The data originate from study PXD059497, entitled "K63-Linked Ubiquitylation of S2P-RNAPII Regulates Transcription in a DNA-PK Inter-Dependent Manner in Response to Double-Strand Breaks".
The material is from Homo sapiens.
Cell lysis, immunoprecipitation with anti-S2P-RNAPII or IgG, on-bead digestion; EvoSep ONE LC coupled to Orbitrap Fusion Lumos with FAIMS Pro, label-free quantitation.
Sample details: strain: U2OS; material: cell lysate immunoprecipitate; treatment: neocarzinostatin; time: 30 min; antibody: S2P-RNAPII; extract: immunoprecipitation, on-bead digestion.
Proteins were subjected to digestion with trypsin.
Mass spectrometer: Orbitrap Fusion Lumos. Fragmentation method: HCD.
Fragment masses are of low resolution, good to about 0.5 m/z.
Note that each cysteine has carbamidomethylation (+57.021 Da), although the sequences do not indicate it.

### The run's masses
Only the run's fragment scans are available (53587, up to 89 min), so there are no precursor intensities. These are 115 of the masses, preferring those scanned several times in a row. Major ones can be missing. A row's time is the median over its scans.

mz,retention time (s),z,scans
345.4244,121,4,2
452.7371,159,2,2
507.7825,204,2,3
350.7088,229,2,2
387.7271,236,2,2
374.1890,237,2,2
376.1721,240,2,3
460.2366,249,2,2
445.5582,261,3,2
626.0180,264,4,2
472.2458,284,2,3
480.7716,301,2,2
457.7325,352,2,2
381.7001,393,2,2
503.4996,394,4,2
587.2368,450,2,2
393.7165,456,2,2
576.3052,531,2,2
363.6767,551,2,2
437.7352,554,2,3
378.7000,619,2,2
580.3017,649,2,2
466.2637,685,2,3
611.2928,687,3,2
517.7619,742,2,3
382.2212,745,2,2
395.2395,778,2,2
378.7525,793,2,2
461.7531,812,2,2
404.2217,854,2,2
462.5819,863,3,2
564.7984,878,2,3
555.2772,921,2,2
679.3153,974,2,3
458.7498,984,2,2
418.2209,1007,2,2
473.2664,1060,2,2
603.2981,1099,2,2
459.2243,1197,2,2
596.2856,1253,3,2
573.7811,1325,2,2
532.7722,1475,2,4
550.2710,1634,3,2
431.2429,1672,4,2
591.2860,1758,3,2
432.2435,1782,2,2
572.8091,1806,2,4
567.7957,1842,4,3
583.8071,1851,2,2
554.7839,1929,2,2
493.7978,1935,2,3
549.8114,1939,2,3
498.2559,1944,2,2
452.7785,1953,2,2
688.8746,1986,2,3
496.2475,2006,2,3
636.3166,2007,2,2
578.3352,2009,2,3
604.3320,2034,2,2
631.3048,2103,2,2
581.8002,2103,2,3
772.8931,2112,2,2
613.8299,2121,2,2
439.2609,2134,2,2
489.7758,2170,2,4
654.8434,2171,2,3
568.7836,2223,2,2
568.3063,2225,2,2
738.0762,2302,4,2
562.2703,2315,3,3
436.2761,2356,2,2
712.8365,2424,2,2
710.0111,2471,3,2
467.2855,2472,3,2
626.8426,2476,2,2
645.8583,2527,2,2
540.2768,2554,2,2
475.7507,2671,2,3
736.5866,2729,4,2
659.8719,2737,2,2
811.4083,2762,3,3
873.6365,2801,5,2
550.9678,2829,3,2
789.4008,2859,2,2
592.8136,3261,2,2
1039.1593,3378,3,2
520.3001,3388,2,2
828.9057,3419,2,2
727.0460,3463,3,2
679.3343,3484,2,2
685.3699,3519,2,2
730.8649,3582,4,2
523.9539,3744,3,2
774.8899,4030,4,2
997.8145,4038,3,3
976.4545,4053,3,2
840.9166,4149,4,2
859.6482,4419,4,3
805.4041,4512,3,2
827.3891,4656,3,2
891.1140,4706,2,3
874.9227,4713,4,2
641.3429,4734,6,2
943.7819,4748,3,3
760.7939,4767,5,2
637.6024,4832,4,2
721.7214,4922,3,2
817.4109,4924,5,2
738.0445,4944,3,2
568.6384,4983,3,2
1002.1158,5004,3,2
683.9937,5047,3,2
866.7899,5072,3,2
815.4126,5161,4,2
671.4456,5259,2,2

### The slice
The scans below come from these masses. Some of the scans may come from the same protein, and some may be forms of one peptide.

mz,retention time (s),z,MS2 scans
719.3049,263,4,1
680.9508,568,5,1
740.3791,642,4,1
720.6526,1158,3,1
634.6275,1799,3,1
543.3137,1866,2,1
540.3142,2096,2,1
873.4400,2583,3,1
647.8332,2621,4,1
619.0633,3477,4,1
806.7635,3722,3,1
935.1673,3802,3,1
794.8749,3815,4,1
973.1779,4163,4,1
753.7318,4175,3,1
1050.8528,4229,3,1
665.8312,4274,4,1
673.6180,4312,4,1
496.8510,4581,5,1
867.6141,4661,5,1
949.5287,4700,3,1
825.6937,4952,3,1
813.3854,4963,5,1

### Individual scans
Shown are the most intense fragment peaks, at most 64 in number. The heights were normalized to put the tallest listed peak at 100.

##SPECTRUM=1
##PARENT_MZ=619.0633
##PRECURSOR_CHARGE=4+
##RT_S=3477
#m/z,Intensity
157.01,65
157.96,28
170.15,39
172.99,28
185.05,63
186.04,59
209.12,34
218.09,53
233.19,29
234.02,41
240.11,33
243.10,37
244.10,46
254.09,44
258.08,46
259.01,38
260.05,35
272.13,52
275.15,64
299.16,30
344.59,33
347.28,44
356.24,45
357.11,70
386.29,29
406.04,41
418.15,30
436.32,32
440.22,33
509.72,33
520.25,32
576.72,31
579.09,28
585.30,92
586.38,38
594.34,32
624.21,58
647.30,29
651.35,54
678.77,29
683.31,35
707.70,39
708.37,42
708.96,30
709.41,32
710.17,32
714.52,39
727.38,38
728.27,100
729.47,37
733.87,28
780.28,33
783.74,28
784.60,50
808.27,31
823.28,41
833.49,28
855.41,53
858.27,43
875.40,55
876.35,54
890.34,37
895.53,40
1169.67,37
Leading candidate: SPTGPSNSFLANMGGTVAHKIMQK, firm
From: Splicing factor 45 (RBM17, Q96I25)
Matched peaks: 275.15 [y2], 406.04 [y3], 647.30 [y5], 855.41 [y7], 1169.67 [y11], 708.37 [y13++], 678.77 [y19+++], 185.05 [b2], 440.22 [b5], 728.27 [b8], 875.40 [b9], 733.87 [b22+++], 157.01 [a2], 258.08 [a3]

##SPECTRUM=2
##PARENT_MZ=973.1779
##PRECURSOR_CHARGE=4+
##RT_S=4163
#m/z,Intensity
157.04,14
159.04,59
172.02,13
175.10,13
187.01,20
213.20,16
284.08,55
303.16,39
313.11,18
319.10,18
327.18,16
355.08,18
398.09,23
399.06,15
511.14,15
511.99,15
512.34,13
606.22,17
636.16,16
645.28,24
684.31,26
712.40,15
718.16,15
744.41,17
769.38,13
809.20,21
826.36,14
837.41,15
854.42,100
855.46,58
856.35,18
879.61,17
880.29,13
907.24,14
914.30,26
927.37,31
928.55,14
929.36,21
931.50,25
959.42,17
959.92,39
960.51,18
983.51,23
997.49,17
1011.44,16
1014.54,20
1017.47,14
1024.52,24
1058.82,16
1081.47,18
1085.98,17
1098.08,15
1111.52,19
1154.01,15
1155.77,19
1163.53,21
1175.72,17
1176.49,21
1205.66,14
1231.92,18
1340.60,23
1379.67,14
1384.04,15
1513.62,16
Leading candidate: DAPWNNQPDAAWNSQFEGPWN[Deamidated]SQHEQPPWGGGQR, tentative or DAPWNNQPDAAWNSQFEGPWNSQ[Deamidated]HEQPPWGGGQR, speculative or DAPWNNQPDAAWNSQFEGPWNSQHEQ[Deamidated]PPWGGGQR, speculative or DAPWNNQPDAAWNSQFEGPWNSQHEQPPWGGGQ[Deamidated]R, speculative
From: Calcium homeostasis endoplasmic reticulum protein (CHERP, Q8IWX8)
Matched peaks (top candidate): 175.10 [y1], 303.16 [y2], 854.42 [y8], 1111.52 [y10], 931.50 [y16++], 959.92 [y17++], 1024.52 [y18++], 1098.08 [y19++], 1205.66 [y21++], 187.01 [b2], 284.08 [b3], 826.36 [b7], 837.41 [y8-NH3], 1163.53 [b11-NH3], 1081.47 [a10], 159.04 [W immonium], 855.46 [y8 iso1]

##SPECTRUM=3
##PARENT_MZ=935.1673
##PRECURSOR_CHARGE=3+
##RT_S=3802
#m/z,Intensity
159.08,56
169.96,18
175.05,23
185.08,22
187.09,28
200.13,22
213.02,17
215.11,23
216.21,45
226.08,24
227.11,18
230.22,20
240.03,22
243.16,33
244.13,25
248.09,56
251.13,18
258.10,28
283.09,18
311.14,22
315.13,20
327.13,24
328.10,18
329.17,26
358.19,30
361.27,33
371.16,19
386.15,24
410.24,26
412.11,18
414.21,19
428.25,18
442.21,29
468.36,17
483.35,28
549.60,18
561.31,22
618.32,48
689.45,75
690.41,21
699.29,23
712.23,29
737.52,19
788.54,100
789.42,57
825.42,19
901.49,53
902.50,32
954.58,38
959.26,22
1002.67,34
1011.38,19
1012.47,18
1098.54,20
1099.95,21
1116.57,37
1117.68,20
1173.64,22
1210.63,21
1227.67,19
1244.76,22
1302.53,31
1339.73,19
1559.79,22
Leading candidate: WAKPKELEDLEGYQNTIVAGSLITK, firm
From: Pre-mRNA-processing factor 40 homolog A (PRPF40A, O75400)
Matched peaks: 248.09 [y2], 361.27 [y3], 561.31 [y5], 618.32 [y6], 689.45 [y7], 788.54 [y8], 1002.67 [y10], 1116.57 [y11], 1244.76 [y12], 258.10 [b2], 386.15 [b3], 483.35 [b4], 549.60 [b9++], 1210.63 [b10], 1339.73 [b11], 699.29 [b12++], 1559.79 [b13], 1227.67 [y12-NH3], 240.03 [b2-H2O], 358.19 [a3], 825.42 [a7], 954.58 [a8], 230.22 [a2 or y2-H2O], 901.49 [y9 or b15++], 159.08 [W immonium], 690.41 [y7 iso1], 789.42 [y8 iso1], 1117.68 [y11 iso1]

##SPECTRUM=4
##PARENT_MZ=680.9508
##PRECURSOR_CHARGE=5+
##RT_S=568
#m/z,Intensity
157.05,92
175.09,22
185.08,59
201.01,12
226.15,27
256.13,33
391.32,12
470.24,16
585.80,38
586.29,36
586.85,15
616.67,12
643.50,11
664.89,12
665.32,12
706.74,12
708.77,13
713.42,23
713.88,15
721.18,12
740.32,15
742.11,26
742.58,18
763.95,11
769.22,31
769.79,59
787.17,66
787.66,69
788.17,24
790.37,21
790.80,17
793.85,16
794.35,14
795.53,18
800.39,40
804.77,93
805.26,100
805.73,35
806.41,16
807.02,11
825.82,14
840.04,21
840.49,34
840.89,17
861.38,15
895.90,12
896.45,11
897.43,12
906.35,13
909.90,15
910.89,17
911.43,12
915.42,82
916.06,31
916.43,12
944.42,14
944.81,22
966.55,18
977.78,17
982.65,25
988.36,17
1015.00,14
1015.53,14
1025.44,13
Leading candidate: ALAAGADSPKTEEARPSPAPGPGTPTGTPTRTPSR at M+1, firm
From: TBC1 domain family member 10B (TBC1D10B, Q4KMP7)
Matched peaks: 175.09 [y1], 915.42 [y8], 585.80 [y11++], 664.89 [y13++], 713.42 [y14++], 742.11 [y15++], 825.82 [y17++], 840.49 [y25+++], 944.42 [y28+++], 982.65 [y29+++], 1025.44 [y31+++], 185.08 [b2], 256.13 [b3], 910.89 [b19++], 988.36 [b21++], 897.43 [y8-H2O], 157.05 [a2 or y1-H2O], 966.55 [y20++ or b11-NH3]

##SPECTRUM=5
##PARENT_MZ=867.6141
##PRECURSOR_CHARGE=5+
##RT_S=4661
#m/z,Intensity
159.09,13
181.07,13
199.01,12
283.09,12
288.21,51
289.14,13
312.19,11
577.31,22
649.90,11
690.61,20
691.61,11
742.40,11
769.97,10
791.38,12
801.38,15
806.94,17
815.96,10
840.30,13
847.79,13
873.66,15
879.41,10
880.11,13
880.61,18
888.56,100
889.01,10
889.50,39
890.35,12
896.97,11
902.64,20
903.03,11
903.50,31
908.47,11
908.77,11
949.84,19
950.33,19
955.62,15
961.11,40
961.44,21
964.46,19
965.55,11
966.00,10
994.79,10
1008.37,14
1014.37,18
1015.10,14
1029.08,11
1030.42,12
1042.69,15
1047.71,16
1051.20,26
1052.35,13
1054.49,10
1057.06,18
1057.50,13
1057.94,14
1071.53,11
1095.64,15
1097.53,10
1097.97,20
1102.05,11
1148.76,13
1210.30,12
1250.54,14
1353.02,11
Leading candidate: NRESFQIFLDELHEHGQLHSMSSWMELYPTISSDIR at M+1, fair
From: Pre-mRNA-processing factor 40 homolog A (PRPF40A, O75400), if the peptide is right
Matched peaks: 288.21 [y2], 577.31 [y5], 791.38 [y7], 888.56 [y8], 1250.54 [b10], 880.11 [b14++], 1097.97 [b18++], 908.77 [b23+++], 1014.37 [b25+++], 1057.50 [b26+++], 690.61 [b11++ or y6], 1353.02 [y23++ or b23-H2O++], 159.09 [W immonium]

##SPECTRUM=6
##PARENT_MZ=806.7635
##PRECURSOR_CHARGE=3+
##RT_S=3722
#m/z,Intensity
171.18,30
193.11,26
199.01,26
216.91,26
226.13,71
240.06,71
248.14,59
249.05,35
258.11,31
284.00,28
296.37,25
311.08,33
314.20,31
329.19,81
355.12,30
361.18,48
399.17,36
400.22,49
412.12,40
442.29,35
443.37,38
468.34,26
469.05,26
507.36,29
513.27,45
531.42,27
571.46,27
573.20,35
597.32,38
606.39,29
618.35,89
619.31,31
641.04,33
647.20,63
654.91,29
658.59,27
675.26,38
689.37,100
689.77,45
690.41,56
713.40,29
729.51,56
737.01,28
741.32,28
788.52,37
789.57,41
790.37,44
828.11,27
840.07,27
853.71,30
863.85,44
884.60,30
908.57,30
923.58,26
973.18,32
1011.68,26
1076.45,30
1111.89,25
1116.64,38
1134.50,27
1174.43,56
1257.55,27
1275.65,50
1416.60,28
Compared with scan 3, the neutral mass is about 385.21 Da lighter. Shared peaks include that scan's y2, y3, y6, y7, y8 and y11. Shifted by that mass: scan 3's b13 to 1174.43 (b10 here).
Leading candidate: PKELEDLEGYQNTIVAGSLITK, firm
From: Pre-mRNA-processing factor 40 homolog A (PRPF40A, O75400)
Matched peaks: 248.14 [y2], 361.18 [y3], 618.35 [y6], 689.37 [y7], 788.52 [y8], 1116.64 [y11], 226.13 [b2], 355.12 [b3], 468.34 [b4], 597.32 [b5], 1174.43 [b10], 1416.60 [b12], 973.18 [b18++], 884.60 [y9-NH3], 619.31 [y6 iso1]

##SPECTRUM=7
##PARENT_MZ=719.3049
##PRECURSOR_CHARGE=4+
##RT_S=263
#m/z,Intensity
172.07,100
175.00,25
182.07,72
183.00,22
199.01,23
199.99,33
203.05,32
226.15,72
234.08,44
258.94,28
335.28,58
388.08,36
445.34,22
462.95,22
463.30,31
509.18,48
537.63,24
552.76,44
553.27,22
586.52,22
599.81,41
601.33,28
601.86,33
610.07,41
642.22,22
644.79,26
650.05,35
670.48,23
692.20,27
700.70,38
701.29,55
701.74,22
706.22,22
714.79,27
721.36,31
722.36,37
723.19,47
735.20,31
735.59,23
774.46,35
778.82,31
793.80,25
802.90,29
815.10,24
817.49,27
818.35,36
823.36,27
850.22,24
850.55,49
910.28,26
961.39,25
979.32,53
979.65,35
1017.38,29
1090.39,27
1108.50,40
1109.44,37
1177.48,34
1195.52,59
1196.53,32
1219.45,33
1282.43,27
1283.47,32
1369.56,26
Leading candidate: QAPQGSRDSSSDSDSSSSEEEEEKTSK, firm
From: Nucleolar and coiled-body phosphoprotein 1 (NOLC1, Q14978)
Matched peaks: 234.08 [y2], 335.28 [y3], 463.30 [y4], 721.36 [y6], 850.55 [y7], 979.32 [y8], 1108.50 [y9], 1195.52 [y10], 1282.43 [y11], 1369.56 [y12], 650.05 [y18+++], 817.49 [y23+++], 199.99 [b2], 445.34 [y4-H2O], 961.39 [y8-H2O], 1090.39 [y9-H2O], 182.07 [b2-H2O], 823.36 [b8-NH3], 172.07 [a2], 714.79 [parent-H2O++++], 1196.53 [y10 iso1]

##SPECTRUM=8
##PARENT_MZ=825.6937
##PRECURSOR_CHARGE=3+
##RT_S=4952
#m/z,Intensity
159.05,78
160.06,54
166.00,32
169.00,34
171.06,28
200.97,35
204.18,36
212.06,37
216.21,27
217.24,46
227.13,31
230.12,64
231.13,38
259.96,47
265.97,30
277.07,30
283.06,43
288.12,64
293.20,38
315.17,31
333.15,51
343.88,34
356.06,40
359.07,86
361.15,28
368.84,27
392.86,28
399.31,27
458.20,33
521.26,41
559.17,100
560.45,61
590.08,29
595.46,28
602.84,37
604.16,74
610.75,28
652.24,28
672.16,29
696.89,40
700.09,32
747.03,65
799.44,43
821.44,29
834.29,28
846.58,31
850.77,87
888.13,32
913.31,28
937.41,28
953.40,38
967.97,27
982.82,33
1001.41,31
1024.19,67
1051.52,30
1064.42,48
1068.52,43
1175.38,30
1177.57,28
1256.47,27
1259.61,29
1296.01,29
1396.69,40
Leading candidate: TGAEVPFFETWMQTCMPEEGK, firm
From: Mediator of RNA polymerase II transcription subunit 24 (MED24, O75448)
Matched peaks: 204.18 [y2], 333.15 [y3], 559.17 [y5], 230.12 [b3], 359.07 [b4], 458.20 [b5], 821.44 [a8], 1396.69 [b12 or y11]

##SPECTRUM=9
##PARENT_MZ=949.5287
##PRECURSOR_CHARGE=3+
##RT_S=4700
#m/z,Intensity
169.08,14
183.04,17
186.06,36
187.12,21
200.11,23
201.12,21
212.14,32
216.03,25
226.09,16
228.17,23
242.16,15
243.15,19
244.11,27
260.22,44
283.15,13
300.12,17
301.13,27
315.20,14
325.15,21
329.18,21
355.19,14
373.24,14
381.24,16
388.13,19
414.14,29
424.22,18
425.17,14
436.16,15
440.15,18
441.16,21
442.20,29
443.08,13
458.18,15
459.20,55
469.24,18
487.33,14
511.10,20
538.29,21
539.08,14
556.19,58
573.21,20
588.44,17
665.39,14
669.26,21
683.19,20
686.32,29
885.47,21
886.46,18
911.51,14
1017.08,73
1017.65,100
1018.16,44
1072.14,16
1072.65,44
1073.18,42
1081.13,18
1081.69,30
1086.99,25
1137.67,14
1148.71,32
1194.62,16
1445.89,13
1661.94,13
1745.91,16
Leading candidate: SGENANIQPNIQLILRAEPTVTNILK, good
From: Mediator of RNA polymerase II transcription subunit 24 (MED24, O75448)
Matched peaks: 260.22 [y2], 373.24 [y3], 487.33 [y4], 244.11 [y4++], 588.44 [y5], 885.47 [y8], 1017.08 [y18++], 1137.67 [y20++], 1194.62 [y21++], 388.13 [b4], 459.20 [b5], 573.21 [b6], 686.32 [b7], 242.16 [y2-H2O], 243.15 [y2-NH3], 355.19 [y3-H2O], 469.24 [y4-H2O], 441.16 [b5-H2O], 442.20 [b5-NH3], 556.19 [b6-NH3], 911.51 [b9 or y16++]

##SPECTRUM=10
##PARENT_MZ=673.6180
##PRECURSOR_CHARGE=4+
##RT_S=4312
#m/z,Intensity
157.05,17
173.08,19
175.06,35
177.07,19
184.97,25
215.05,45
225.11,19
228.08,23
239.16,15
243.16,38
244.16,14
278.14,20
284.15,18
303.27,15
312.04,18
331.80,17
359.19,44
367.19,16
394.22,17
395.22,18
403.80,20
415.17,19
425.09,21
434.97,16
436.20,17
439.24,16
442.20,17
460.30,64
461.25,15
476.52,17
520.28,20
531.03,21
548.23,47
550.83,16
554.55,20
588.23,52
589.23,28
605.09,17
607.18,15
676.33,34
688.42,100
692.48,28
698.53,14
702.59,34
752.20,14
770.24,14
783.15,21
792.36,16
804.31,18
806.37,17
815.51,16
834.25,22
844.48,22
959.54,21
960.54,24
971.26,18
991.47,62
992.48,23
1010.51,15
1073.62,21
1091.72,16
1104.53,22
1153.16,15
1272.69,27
Leading candidate: no confident match

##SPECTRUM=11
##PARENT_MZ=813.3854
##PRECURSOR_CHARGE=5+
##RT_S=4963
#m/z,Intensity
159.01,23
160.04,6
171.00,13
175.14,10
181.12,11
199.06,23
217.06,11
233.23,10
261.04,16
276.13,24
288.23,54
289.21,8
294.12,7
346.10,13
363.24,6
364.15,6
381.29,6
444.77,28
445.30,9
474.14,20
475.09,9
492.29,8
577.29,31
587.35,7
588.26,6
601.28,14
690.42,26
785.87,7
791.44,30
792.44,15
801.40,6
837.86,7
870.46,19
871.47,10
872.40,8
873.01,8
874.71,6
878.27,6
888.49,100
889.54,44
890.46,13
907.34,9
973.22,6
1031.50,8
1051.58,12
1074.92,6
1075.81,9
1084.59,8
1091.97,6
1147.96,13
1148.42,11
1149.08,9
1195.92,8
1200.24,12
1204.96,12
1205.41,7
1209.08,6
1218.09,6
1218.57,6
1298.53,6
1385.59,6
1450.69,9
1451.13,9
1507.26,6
Leading candidate: ESFQIFLDELHEHGQLHSMSSWMELYPTISSDIR, good
From: Pre-mRNA-processing factor 40 homolog A (PRPF40A, O75400)
Matched peaks: 175.14 [y1], 288.23 [y2], 577.29 [y5], 690.42 [y6], 791.44 [y7], 888.49 [y8], 444.77 [y8++], 1051.58 [y9], 217.06 [b2], 492.29 [b4], 1385.59 [b23++], 870.46 [y8-H2O], 199.06 [b2-H2O], 474.14 [b4-H2O], 587.35 [b5-H2O], 1218.09 [b21-H2O++], 346.10 [b3-H2O or y6++], 159.01 [W immonium], 475.09 [b4-H2O iso1], 792.44 [y7 iso1], 889.54 [y8 iso1]

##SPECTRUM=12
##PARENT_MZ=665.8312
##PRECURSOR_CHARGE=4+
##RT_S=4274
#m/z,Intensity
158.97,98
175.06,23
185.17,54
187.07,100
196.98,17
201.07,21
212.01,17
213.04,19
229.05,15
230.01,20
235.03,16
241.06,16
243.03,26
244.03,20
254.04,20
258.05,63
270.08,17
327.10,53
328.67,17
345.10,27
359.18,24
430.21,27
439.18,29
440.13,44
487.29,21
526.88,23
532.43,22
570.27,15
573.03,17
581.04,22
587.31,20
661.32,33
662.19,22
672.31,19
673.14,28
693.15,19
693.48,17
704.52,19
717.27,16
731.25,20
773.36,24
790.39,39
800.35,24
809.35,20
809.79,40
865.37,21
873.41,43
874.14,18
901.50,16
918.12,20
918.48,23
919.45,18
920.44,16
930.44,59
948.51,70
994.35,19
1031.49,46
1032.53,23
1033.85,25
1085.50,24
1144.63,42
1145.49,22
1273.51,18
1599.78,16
Leading candidate: DAASLESQLQDTQELLQEETRQK, firm
From: Myosin-10 (MYH10, P35580)
Matched peaks: 532.43 [y4], 661.32 [y5], 790.39 [y6], 918.48 [y7], 1031.49 [y8], 1144.63 [y9], 573.03 [y9++], 809.79 [y13++], 873.41 [y14++], 930.44 [y15++], 994.35 [y16++], 187.07 [b2], 258.05 [b3], 345.10 [b4], 587.31 [b6], 773.36 [y6-NH3], 1599.78 [y13-H2O], 800.35 [y13-H2O++], 327.10 [b4-H2O], 440.13 [b5-H2O], 158.97 [a2], 430.21 [a5], 1273.51 [y10 or y22++], 1032.53 [y8 iso1], 1145.49 [y9 iso1]

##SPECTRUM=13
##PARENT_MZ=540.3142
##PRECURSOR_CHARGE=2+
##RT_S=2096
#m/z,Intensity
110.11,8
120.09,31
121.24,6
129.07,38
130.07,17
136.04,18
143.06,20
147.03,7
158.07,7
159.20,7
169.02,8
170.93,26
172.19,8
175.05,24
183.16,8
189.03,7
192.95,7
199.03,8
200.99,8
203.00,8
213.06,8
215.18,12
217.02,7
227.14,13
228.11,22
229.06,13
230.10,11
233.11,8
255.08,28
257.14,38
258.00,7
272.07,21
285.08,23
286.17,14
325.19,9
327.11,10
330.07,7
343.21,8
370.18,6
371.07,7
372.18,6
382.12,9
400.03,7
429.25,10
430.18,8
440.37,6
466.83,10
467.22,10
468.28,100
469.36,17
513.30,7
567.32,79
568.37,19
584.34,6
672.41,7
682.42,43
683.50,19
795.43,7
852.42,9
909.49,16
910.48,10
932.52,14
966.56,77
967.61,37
Leading candidate: IGGGIDVPVPR, firm
From: Far upstream element-binding protein 2 (KHSRP, Q92945)
Matched peaks: 175.05 [y1], 272.07 [y2], 371.07 [y3], 468.28 [y4], 567.32 [y5], 682.42 [y6], 795.43 [y7], 852.42 [y8], 909.49 [y9], 966.56 [y10], 228.11 [b3], 285.08 [b4], 513.30 [b6], 158.07 [y1-NH3], 255.08 [y2-NH3], 143.06 [a2], 257.14 [a4], 370.18 [a5], 584.34 [a7], 469.36 [y4 iso1], 568.37 [y5 iso1], 683.50 [y6 iso1], 910.48 [y9 iso1], 967.61 [y10 iso1]

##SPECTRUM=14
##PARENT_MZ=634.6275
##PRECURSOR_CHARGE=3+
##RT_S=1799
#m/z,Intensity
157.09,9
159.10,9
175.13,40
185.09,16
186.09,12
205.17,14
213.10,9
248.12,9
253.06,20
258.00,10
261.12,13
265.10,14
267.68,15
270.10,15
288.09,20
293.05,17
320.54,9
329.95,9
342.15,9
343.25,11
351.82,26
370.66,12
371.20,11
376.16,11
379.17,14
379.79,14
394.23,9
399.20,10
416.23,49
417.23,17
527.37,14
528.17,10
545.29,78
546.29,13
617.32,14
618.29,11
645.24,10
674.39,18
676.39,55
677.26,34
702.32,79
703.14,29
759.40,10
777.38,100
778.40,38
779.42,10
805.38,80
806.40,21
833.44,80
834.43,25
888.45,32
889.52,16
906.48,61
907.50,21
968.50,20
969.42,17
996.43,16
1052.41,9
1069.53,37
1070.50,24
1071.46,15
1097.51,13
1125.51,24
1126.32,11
Leading candidate: LRSCQGMYETMEQLR, firm
From: TBC1 domain family member 10B (TBC1D10B, Q4KMP7)
Matched peaks: 175.13 [y1], 288.09 [y2], 416.23 [y3], 545.29 [y4], 676.39 [y5], 777.38 [y6], 906.48 [y7], 1069.53 [y8], 645.24 [b5], 702.32 [b6], 351.82 [b6++], 833.44 [b7], 996.43 [b8], 1125.51 [b9], 157.09 [y1-H2O], 399.20 [y3-NH3], 759.40 [y6-H2O], 617.32 [a5], 674.39 [a6], 270.10 [b2 or y2-H2O], 546.29 [y4 iso1], 703.14 [b6 iso1], 778.40 [y6 iso1], 834.43 [b7 iso1], 907.50 [y7 iso1], 1070.50 [y8 iso1], 1126.32 [b9 iso1]

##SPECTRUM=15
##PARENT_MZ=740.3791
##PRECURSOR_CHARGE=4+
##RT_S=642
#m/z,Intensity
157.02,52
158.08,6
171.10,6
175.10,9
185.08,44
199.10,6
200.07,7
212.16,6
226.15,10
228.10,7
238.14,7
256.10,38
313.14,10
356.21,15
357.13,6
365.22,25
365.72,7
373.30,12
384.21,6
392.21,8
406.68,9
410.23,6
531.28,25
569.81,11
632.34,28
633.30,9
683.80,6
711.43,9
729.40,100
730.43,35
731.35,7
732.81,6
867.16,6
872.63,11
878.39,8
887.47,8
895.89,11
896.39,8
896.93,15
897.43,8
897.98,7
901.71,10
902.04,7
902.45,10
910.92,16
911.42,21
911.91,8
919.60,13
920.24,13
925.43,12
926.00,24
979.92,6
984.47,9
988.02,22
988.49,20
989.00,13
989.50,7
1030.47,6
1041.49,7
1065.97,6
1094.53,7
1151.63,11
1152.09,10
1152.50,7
Leading candidate: ALAAGADSPKTEEARPSPAPGPGTPTGTPTR, firm
From: TBC1 domain family member 10B (TBC1D10B, Q4KMP7)
Matched peaks: 175.10 [y1], 373.30 [y3], 531.28 [y5], 632.34 [y6], 729.40 [y7], 365.22 [y7++], 887.47 [y9], 984.47 [y10], 1041.49 [y11], 569.81 [y12++], 1151.63 [y23++], 925.43 [y29+++], 185.08 [b2], 256.10 [b3], 384.21 [b5], 911.42 [b19++], 988.02 [b21++], 711.43 [y7-H2O], 157.02 [y1-H2O or a2], 356.21 [y3-NH3 or a5], 633.30 [y6 iso1], 730.43 [y7 iso1]

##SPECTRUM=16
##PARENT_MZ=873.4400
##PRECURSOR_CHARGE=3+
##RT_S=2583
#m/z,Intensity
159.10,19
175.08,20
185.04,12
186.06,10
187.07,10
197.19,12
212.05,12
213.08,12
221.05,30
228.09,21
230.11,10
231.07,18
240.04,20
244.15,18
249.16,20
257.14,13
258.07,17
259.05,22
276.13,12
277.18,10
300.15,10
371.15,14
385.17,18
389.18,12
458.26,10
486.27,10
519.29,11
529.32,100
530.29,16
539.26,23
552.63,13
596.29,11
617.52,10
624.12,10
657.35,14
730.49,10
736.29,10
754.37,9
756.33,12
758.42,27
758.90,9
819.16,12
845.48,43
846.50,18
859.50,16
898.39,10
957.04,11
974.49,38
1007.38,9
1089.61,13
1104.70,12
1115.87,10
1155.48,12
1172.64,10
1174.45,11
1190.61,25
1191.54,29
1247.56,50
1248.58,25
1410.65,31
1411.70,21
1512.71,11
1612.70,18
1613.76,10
Leading candidate: KFINLNEFTTYGSEESTKPASVR, firm
From: Mediator of RNA polymerase II transcription subunit 24 (MED24, O75448)
Matched peaks: 175.08 [y1], 529.32 [y5], 657.35 [y6], 758.42 [y7], 845.48 [y8], 974.49 [y9], 1190.61 [y11], 1247.56 [y12], 1410.65 [y13], 756.33 [y14++], 1612.70 [y15], 1115.87 [y20++], 276.13 [b2], 389.18 [b3], 730.49 [b6], 859.50 [b7], 257.14 [y2-NH3], 258.07 [b2-H2O], 259.05 [b2-NH3], 486.27 [b4-NH3], 1089.61 [b9-H2O], 1191.54 [b10-NH3], 530.29 [y5 iso1], 846.50 [y8 iso1], 1248.58 [y12 iso1], 1411.70 [y13 iso1], 1613.76 [y15 iso1]

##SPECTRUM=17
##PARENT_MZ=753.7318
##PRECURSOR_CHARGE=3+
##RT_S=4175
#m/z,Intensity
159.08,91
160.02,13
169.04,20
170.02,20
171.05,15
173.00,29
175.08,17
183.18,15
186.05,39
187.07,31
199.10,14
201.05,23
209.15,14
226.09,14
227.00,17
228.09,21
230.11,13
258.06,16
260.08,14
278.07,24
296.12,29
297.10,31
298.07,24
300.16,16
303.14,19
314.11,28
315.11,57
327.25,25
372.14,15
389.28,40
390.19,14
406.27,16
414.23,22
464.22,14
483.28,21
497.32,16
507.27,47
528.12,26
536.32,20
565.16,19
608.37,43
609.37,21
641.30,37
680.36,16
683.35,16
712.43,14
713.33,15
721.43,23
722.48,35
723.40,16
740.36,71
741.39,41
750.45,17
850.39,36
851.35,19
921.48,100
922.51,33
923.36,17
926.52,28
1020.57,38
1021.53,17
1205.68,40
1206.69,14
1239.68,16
Leading candidate: DKGLGGLVWQGQVAELTTQMK, firm
From: Putative ribosome-binding factor A, mitochondrial (RBFA, Q8N0V3)
Matched peaks: 278.07 [y2], 406.27 [y3], 507.27 [y4], 608.37 [y5], 721.43 [y6], 850.39 [y7], 921.48 [y8], 1020.57 [y9], 1205.68 [y11], 414.23 [b4], 641.30 [b7], 740.36 [b8], 926.52 [b9], 1239.68 [b12], 260.08 [y2-H2O], 226.09 [b2-H2O], 722.48 [b8-H2O], 712.43 [a8], 528.12 [b10++ or b6], 159.08 [W immonium], 609.37 [y5 iso1], 723.40 [b8-H2O iso1], 741.39 [b8 iso1], 851.35 [y7 iso1], 922.51 [y8 iso1], 1021.53 [y9 iso1], 1206.69 [y11 iso1]

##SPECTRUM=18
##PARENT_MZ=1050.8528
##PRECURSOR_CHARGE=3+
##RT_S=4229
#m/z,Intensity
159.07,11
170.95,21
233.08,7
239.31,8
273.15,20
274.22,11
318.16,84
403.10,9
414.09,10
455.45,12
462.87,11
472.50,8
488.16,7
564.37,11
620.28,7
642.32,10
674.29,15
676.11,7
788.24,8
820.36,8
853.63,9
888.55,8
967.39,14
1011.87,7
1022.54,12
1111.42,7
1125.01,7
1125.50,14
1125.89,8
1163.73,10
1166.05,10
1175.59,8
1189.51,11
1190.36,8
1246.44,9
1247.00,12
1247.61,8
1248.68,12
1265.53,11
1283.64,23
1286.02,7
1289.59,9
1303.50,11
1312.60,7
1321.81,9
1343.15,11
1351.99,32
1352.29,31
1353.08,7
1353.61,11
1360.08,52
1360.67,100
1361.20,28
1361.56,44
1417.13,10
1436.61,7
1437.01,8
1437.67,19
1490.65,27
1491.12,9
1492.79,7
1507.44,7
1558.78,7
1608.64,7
Leading candidate: GLFLPEDENLREKGDWSQFTLWQQGR at M+1, good
From: Aspartyl/asparaginyl beta-hydroxylase (ASPH, Q12797)
Matched peaks: 488.16 [y4], 674.29 [y5], 888.55 [y7], 1163.73 [y9], 1436.61 [y11], 1608.64 [y13], 1011.87 [y16++], 1125.50 [y18++], 1189.51 [y19++], 1247.00 [y20++], 1360.08 [y22++], 1417.13 [y23++], 1490.65 [y24++], 170.95 [b2], 318.16 [b3], 1111.42 [b10-NH3], 159.07 [W immonium]

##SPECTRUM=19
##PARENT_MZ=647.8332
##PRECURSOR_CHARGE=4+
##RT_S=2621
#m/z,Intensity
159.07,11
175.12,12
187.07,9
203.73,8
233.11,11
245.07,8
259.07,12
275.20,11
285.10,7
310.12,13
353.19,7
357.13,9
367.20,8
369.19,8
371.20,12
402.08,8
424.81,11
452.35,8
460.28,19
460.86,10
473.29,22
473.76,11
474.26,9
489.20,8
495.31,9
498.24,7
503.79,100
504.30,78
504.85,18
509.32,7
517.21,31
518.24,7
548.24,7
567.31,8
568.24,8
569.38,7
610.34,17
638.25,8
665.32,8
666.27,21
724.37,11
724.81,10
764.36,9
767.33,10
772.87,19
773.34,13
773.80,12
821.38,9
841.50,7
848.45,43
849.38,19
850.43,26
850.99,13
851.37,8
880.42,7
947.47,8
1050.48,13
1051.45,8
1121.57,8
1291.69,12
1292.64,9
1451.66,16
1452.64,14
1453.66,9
Leading candidate: VRKYWDVPPPGFEHITPMQYK, firm
From: Splicing factor U2AF 65 kDa subunit (U2AF2, P26368)
Matched peaks: 310.12 [y2], 285.10 [y4++], 666.27 [y5], 767.33 [y6], 880.42 [y7], 509.32 [y8++], 724.37 [y12++], 772.87 [y13++], 821.38 [y14++], 548.24 [y14+++], 848.45 [b6], 424.81 [b6++], 947.47 [b7], 638.25 [y10-H2O++], 367.20 [b5++ or b3-NH3], 159.07 [W immonium], 849.38 [b6 iso1]

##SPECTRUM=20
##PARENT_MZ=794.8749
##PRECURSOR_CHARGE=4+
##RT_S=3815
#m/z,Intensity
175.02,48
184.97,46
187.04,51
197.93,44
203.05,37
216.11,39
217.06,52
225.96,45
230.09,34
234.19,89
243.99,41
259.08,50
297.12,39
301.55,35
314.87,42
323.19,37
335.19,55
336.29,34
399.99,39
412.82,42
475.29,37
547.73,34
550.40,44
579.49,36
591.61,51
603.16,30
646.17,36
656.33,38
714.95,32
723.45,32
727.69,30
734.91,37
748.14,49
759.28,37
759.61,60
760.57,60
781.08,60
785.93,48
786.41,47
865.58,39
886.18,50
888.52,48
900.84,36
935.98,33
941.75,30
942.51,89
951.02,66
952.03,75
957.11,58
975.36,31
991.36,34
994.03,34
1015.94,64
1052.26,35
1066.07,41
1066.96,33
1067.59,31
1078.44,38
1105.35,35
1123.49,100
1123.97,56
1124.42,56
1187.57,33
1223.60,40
Leading candidate: QGEDNSTAQDTEELEKEIREDLPVN[Deamidated]TSK, good
From: Protein LYRIC (MTDH, Q86UE4)
Matched peaks: 234.19 [y2], 335.19 [y3], 646.17 [y6], 759.28 [y7], 591.61 [y15+++], 951.02 [y16++], 1015.94 [y17++], 1066.07 [y18++], 1123.49 [y19++], 1187.57 [y20++], 1223.60 [y21++], 888.52 [b16++]

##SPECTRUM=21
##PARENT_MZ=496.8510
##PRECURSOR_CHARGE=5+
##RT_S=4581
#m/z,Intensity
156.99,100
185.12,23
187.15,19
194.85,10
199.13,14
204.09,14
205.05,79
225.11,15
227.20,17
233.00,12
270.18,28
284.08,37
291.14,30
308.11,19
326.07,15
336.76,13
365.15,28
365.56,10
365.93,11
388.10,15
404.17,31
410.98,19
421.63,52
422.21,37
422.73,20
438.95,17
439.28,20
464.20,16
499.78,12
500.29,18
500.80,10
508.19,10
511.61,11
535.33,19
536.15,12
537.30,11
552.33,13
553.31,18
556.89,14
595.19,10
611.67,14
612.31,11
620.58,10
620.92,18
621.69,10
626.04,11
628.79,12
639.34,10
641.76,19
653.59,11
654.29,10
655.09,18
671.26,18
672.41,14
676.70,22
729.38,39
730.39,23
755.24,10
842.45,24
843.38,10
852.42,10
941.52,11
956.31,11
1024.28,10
Leading candidate: TMDADHSKSPEGLLGVLGHMLSGK, firm
From: Mediator of RNA polymerase II transcription subunit 24 (MED24, O75448)
Matched peaks: 204.09 [y2], 291.14 [y3], 404.17 [y4], 535.33 [y5], 729.38 [y7], 365.15 [y7++], 842.45 [y8], 421.63 [y8++], 941.52 [y9], 499.78 [y10++], 233.00 [b2], 671.26 [b6], 628.79 [b12++], 187.15 [y2-NH3], 205.05 [a2], 730.39 [y7 iso1], 843.38 [y8 iso1]

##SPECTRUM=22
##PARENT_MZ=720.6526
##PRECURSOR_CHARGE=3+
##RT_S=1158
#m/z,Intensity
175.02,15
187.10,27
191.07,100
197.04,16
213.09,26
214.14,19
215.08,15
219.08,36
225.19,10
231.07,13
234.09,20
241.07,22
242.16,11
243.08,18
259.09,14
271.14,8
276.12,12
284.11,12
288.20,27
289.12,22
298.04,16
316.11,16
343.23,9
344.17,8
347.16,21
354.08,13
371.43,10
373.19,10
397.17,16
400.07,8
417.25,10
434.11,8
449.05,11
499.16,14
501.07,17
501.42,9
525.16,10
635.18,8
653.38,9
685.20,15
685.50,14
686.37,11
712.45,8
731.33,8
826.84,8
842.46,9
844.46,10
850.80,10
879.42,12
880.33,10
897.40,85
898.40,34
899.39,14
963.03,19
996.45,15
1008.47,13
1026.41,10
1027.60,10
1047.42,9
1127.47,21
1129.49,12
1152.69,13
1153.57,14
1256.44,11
Leading candidate: AFQLEEGEETEPDCKYSK, firm
From: Coilin (COIL, P38432)
Matched peaks: 234.09 [y2], 397.17 [y3], 685.20 [y5], 343.23 [y5++], 897.40 [y7], 1026.41 [y8], 1127.47 [y9], 1256.44 [y10], 850.80 [y14++], 219.08 [b2], 347.16 [b3], 879.42 [y7-H2O], 191.07 [a2], 898.40 [y7 iso1]

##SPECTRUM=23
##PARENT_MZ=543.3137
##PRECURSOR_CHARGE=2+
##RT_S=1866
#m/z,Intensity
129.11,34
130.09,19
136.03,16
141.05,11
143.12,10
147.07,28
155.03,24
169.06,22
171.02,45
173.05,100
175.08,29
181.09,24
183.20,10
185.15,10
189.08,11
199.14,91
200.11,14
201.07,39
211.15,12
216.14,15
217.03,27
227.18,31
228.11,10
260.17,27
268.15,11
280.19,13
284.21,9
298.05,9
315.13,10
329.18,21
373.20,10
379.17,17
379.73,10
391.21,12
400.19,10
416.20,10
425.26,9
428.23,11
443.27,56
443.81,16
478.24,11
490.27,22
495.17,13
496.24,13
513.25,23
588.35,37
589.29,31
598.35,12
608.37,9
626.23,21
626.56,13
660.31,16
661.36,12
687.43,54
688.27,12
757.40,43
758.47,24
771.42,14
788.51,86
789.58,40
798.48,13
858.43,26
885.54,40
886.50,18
Against scan 9, the neutral mass is about 1760.95 Da lighter. Recurring here: that scan's y2, y3, y5 and y8.
Leading candidate: AEPTVTNILK, firm
From: Mediator of RNA polymerase II transcription subunit 24 (MED24, O75448)
Matched peaks: 147.07 [y1], 260.17 [y2], 373.20 [y3], 588.35 [y5], 687.43 [y6], 788.51 [y7], 885.54 [y8], 443.27 [y8++], 201.07 [b2], 298.05 [b3], 129.11 [y1-H2O], 771.42 [y7-NH3], 280.19 [b3-H2O], 173.05 [a2], 688.27 [y6 iso1], 789.58 [y7 iso1], 886.50 [y8 iso1]

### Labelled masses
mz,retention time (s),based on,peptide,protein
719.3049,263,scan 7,QAPQGSRDSSSDSDSSSSEEEEEKTSK,NOLC1
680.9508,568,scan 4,ALAAGADSPKTEEARPSPAPGPGTPTGTPTRTPSR at M+1,TBC1D10B
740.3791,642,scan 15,ALAAGADSPKTEEARPSPAPGPGTPTGTPTR,TBC1D10B
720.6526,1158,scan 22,AFQLEEGEETEPDCKYSK,COIL
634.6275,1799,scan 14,LRSCQGMYETMEQLR,TBC1D10B
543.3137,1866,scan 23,AEPTVTNILK,MED24
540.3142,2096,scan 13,IGGGIDVPVPR,KHSRP
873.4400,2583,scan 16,KFINLNEFTTYGSEESTKPASVR,MED24
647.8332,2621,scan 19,VRKYWDVPPPGFEHITPMQYK,U2AF2
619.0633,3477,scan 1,SPTGPSNSFLANMGGTVAHKIMQK,RBM17
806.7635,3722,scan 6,PKELEDLEGYQNTIVAGSLITK,PRPF40A
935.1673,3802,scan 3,WAKPKELEDLEGYQNTIVAGSLITK,PRPF40A
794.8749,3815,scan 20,QGEDNSTAQDTEELEKEIREDLPVN[Deamidated]TSK,MTDH
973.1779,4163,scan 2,DAPWNNQPDAAWNSQFEGPWN[Deamidated]SQHEQPPWGGGQR (site uncertain),CHERP
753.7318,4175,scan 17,DKGLGGLVWQGQVAELTTQMK,RBFA
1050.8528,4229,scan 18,GLFLPEDENLREKGDWSQFTLWQQGR at M+1,ASPH
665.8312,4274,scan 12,DAASLESQLQDTQELLQEETRQK,MYH10
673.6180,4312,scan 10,unassigned,-
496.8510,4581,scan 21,TMDADHSKSPEGLLGVLGHMLSGK,MED24
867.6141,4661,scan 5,NRESFQIFLDELHEHGQLHSMSSWMELYPTISSDIR at M+1 (uncertain),"PRPF40A, if the peptide is right"
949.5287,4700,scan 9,SGENANIQPNIQLILRAEPTVTNILK,MED24
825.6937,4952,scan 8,TGAEVPFFETWMQTCMPEEGK,MED24
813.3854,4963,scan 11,ESFQIFLDELHEHGQLHSMSSWMELYPTISSDIR,PRPF40A

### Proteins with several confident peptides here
- Scans 3, 6 and 11: 3 peptides of Pre-mRNA-processing factor 40 homolog A (PRPF40A, O75400). These scans cover residues 209-233 and 612-645 of its 957 residues. Scan 5 may belong here too.
- Scans 4, 14 and 15: 3 peptides of TBC1 domain family member 10B (TBC1D10B, Q4KMP7). These scans cover residues 125-159 and 570-584 of its 808 residues.
- Scans 8, 9, 16, 21 and 23: 5 peptides of Mediator of RNA polymerase II transcription subunit 24 (MED24, O75448). These scans cover residues 397-446, 467-489 and 518-538 of its 989 residues.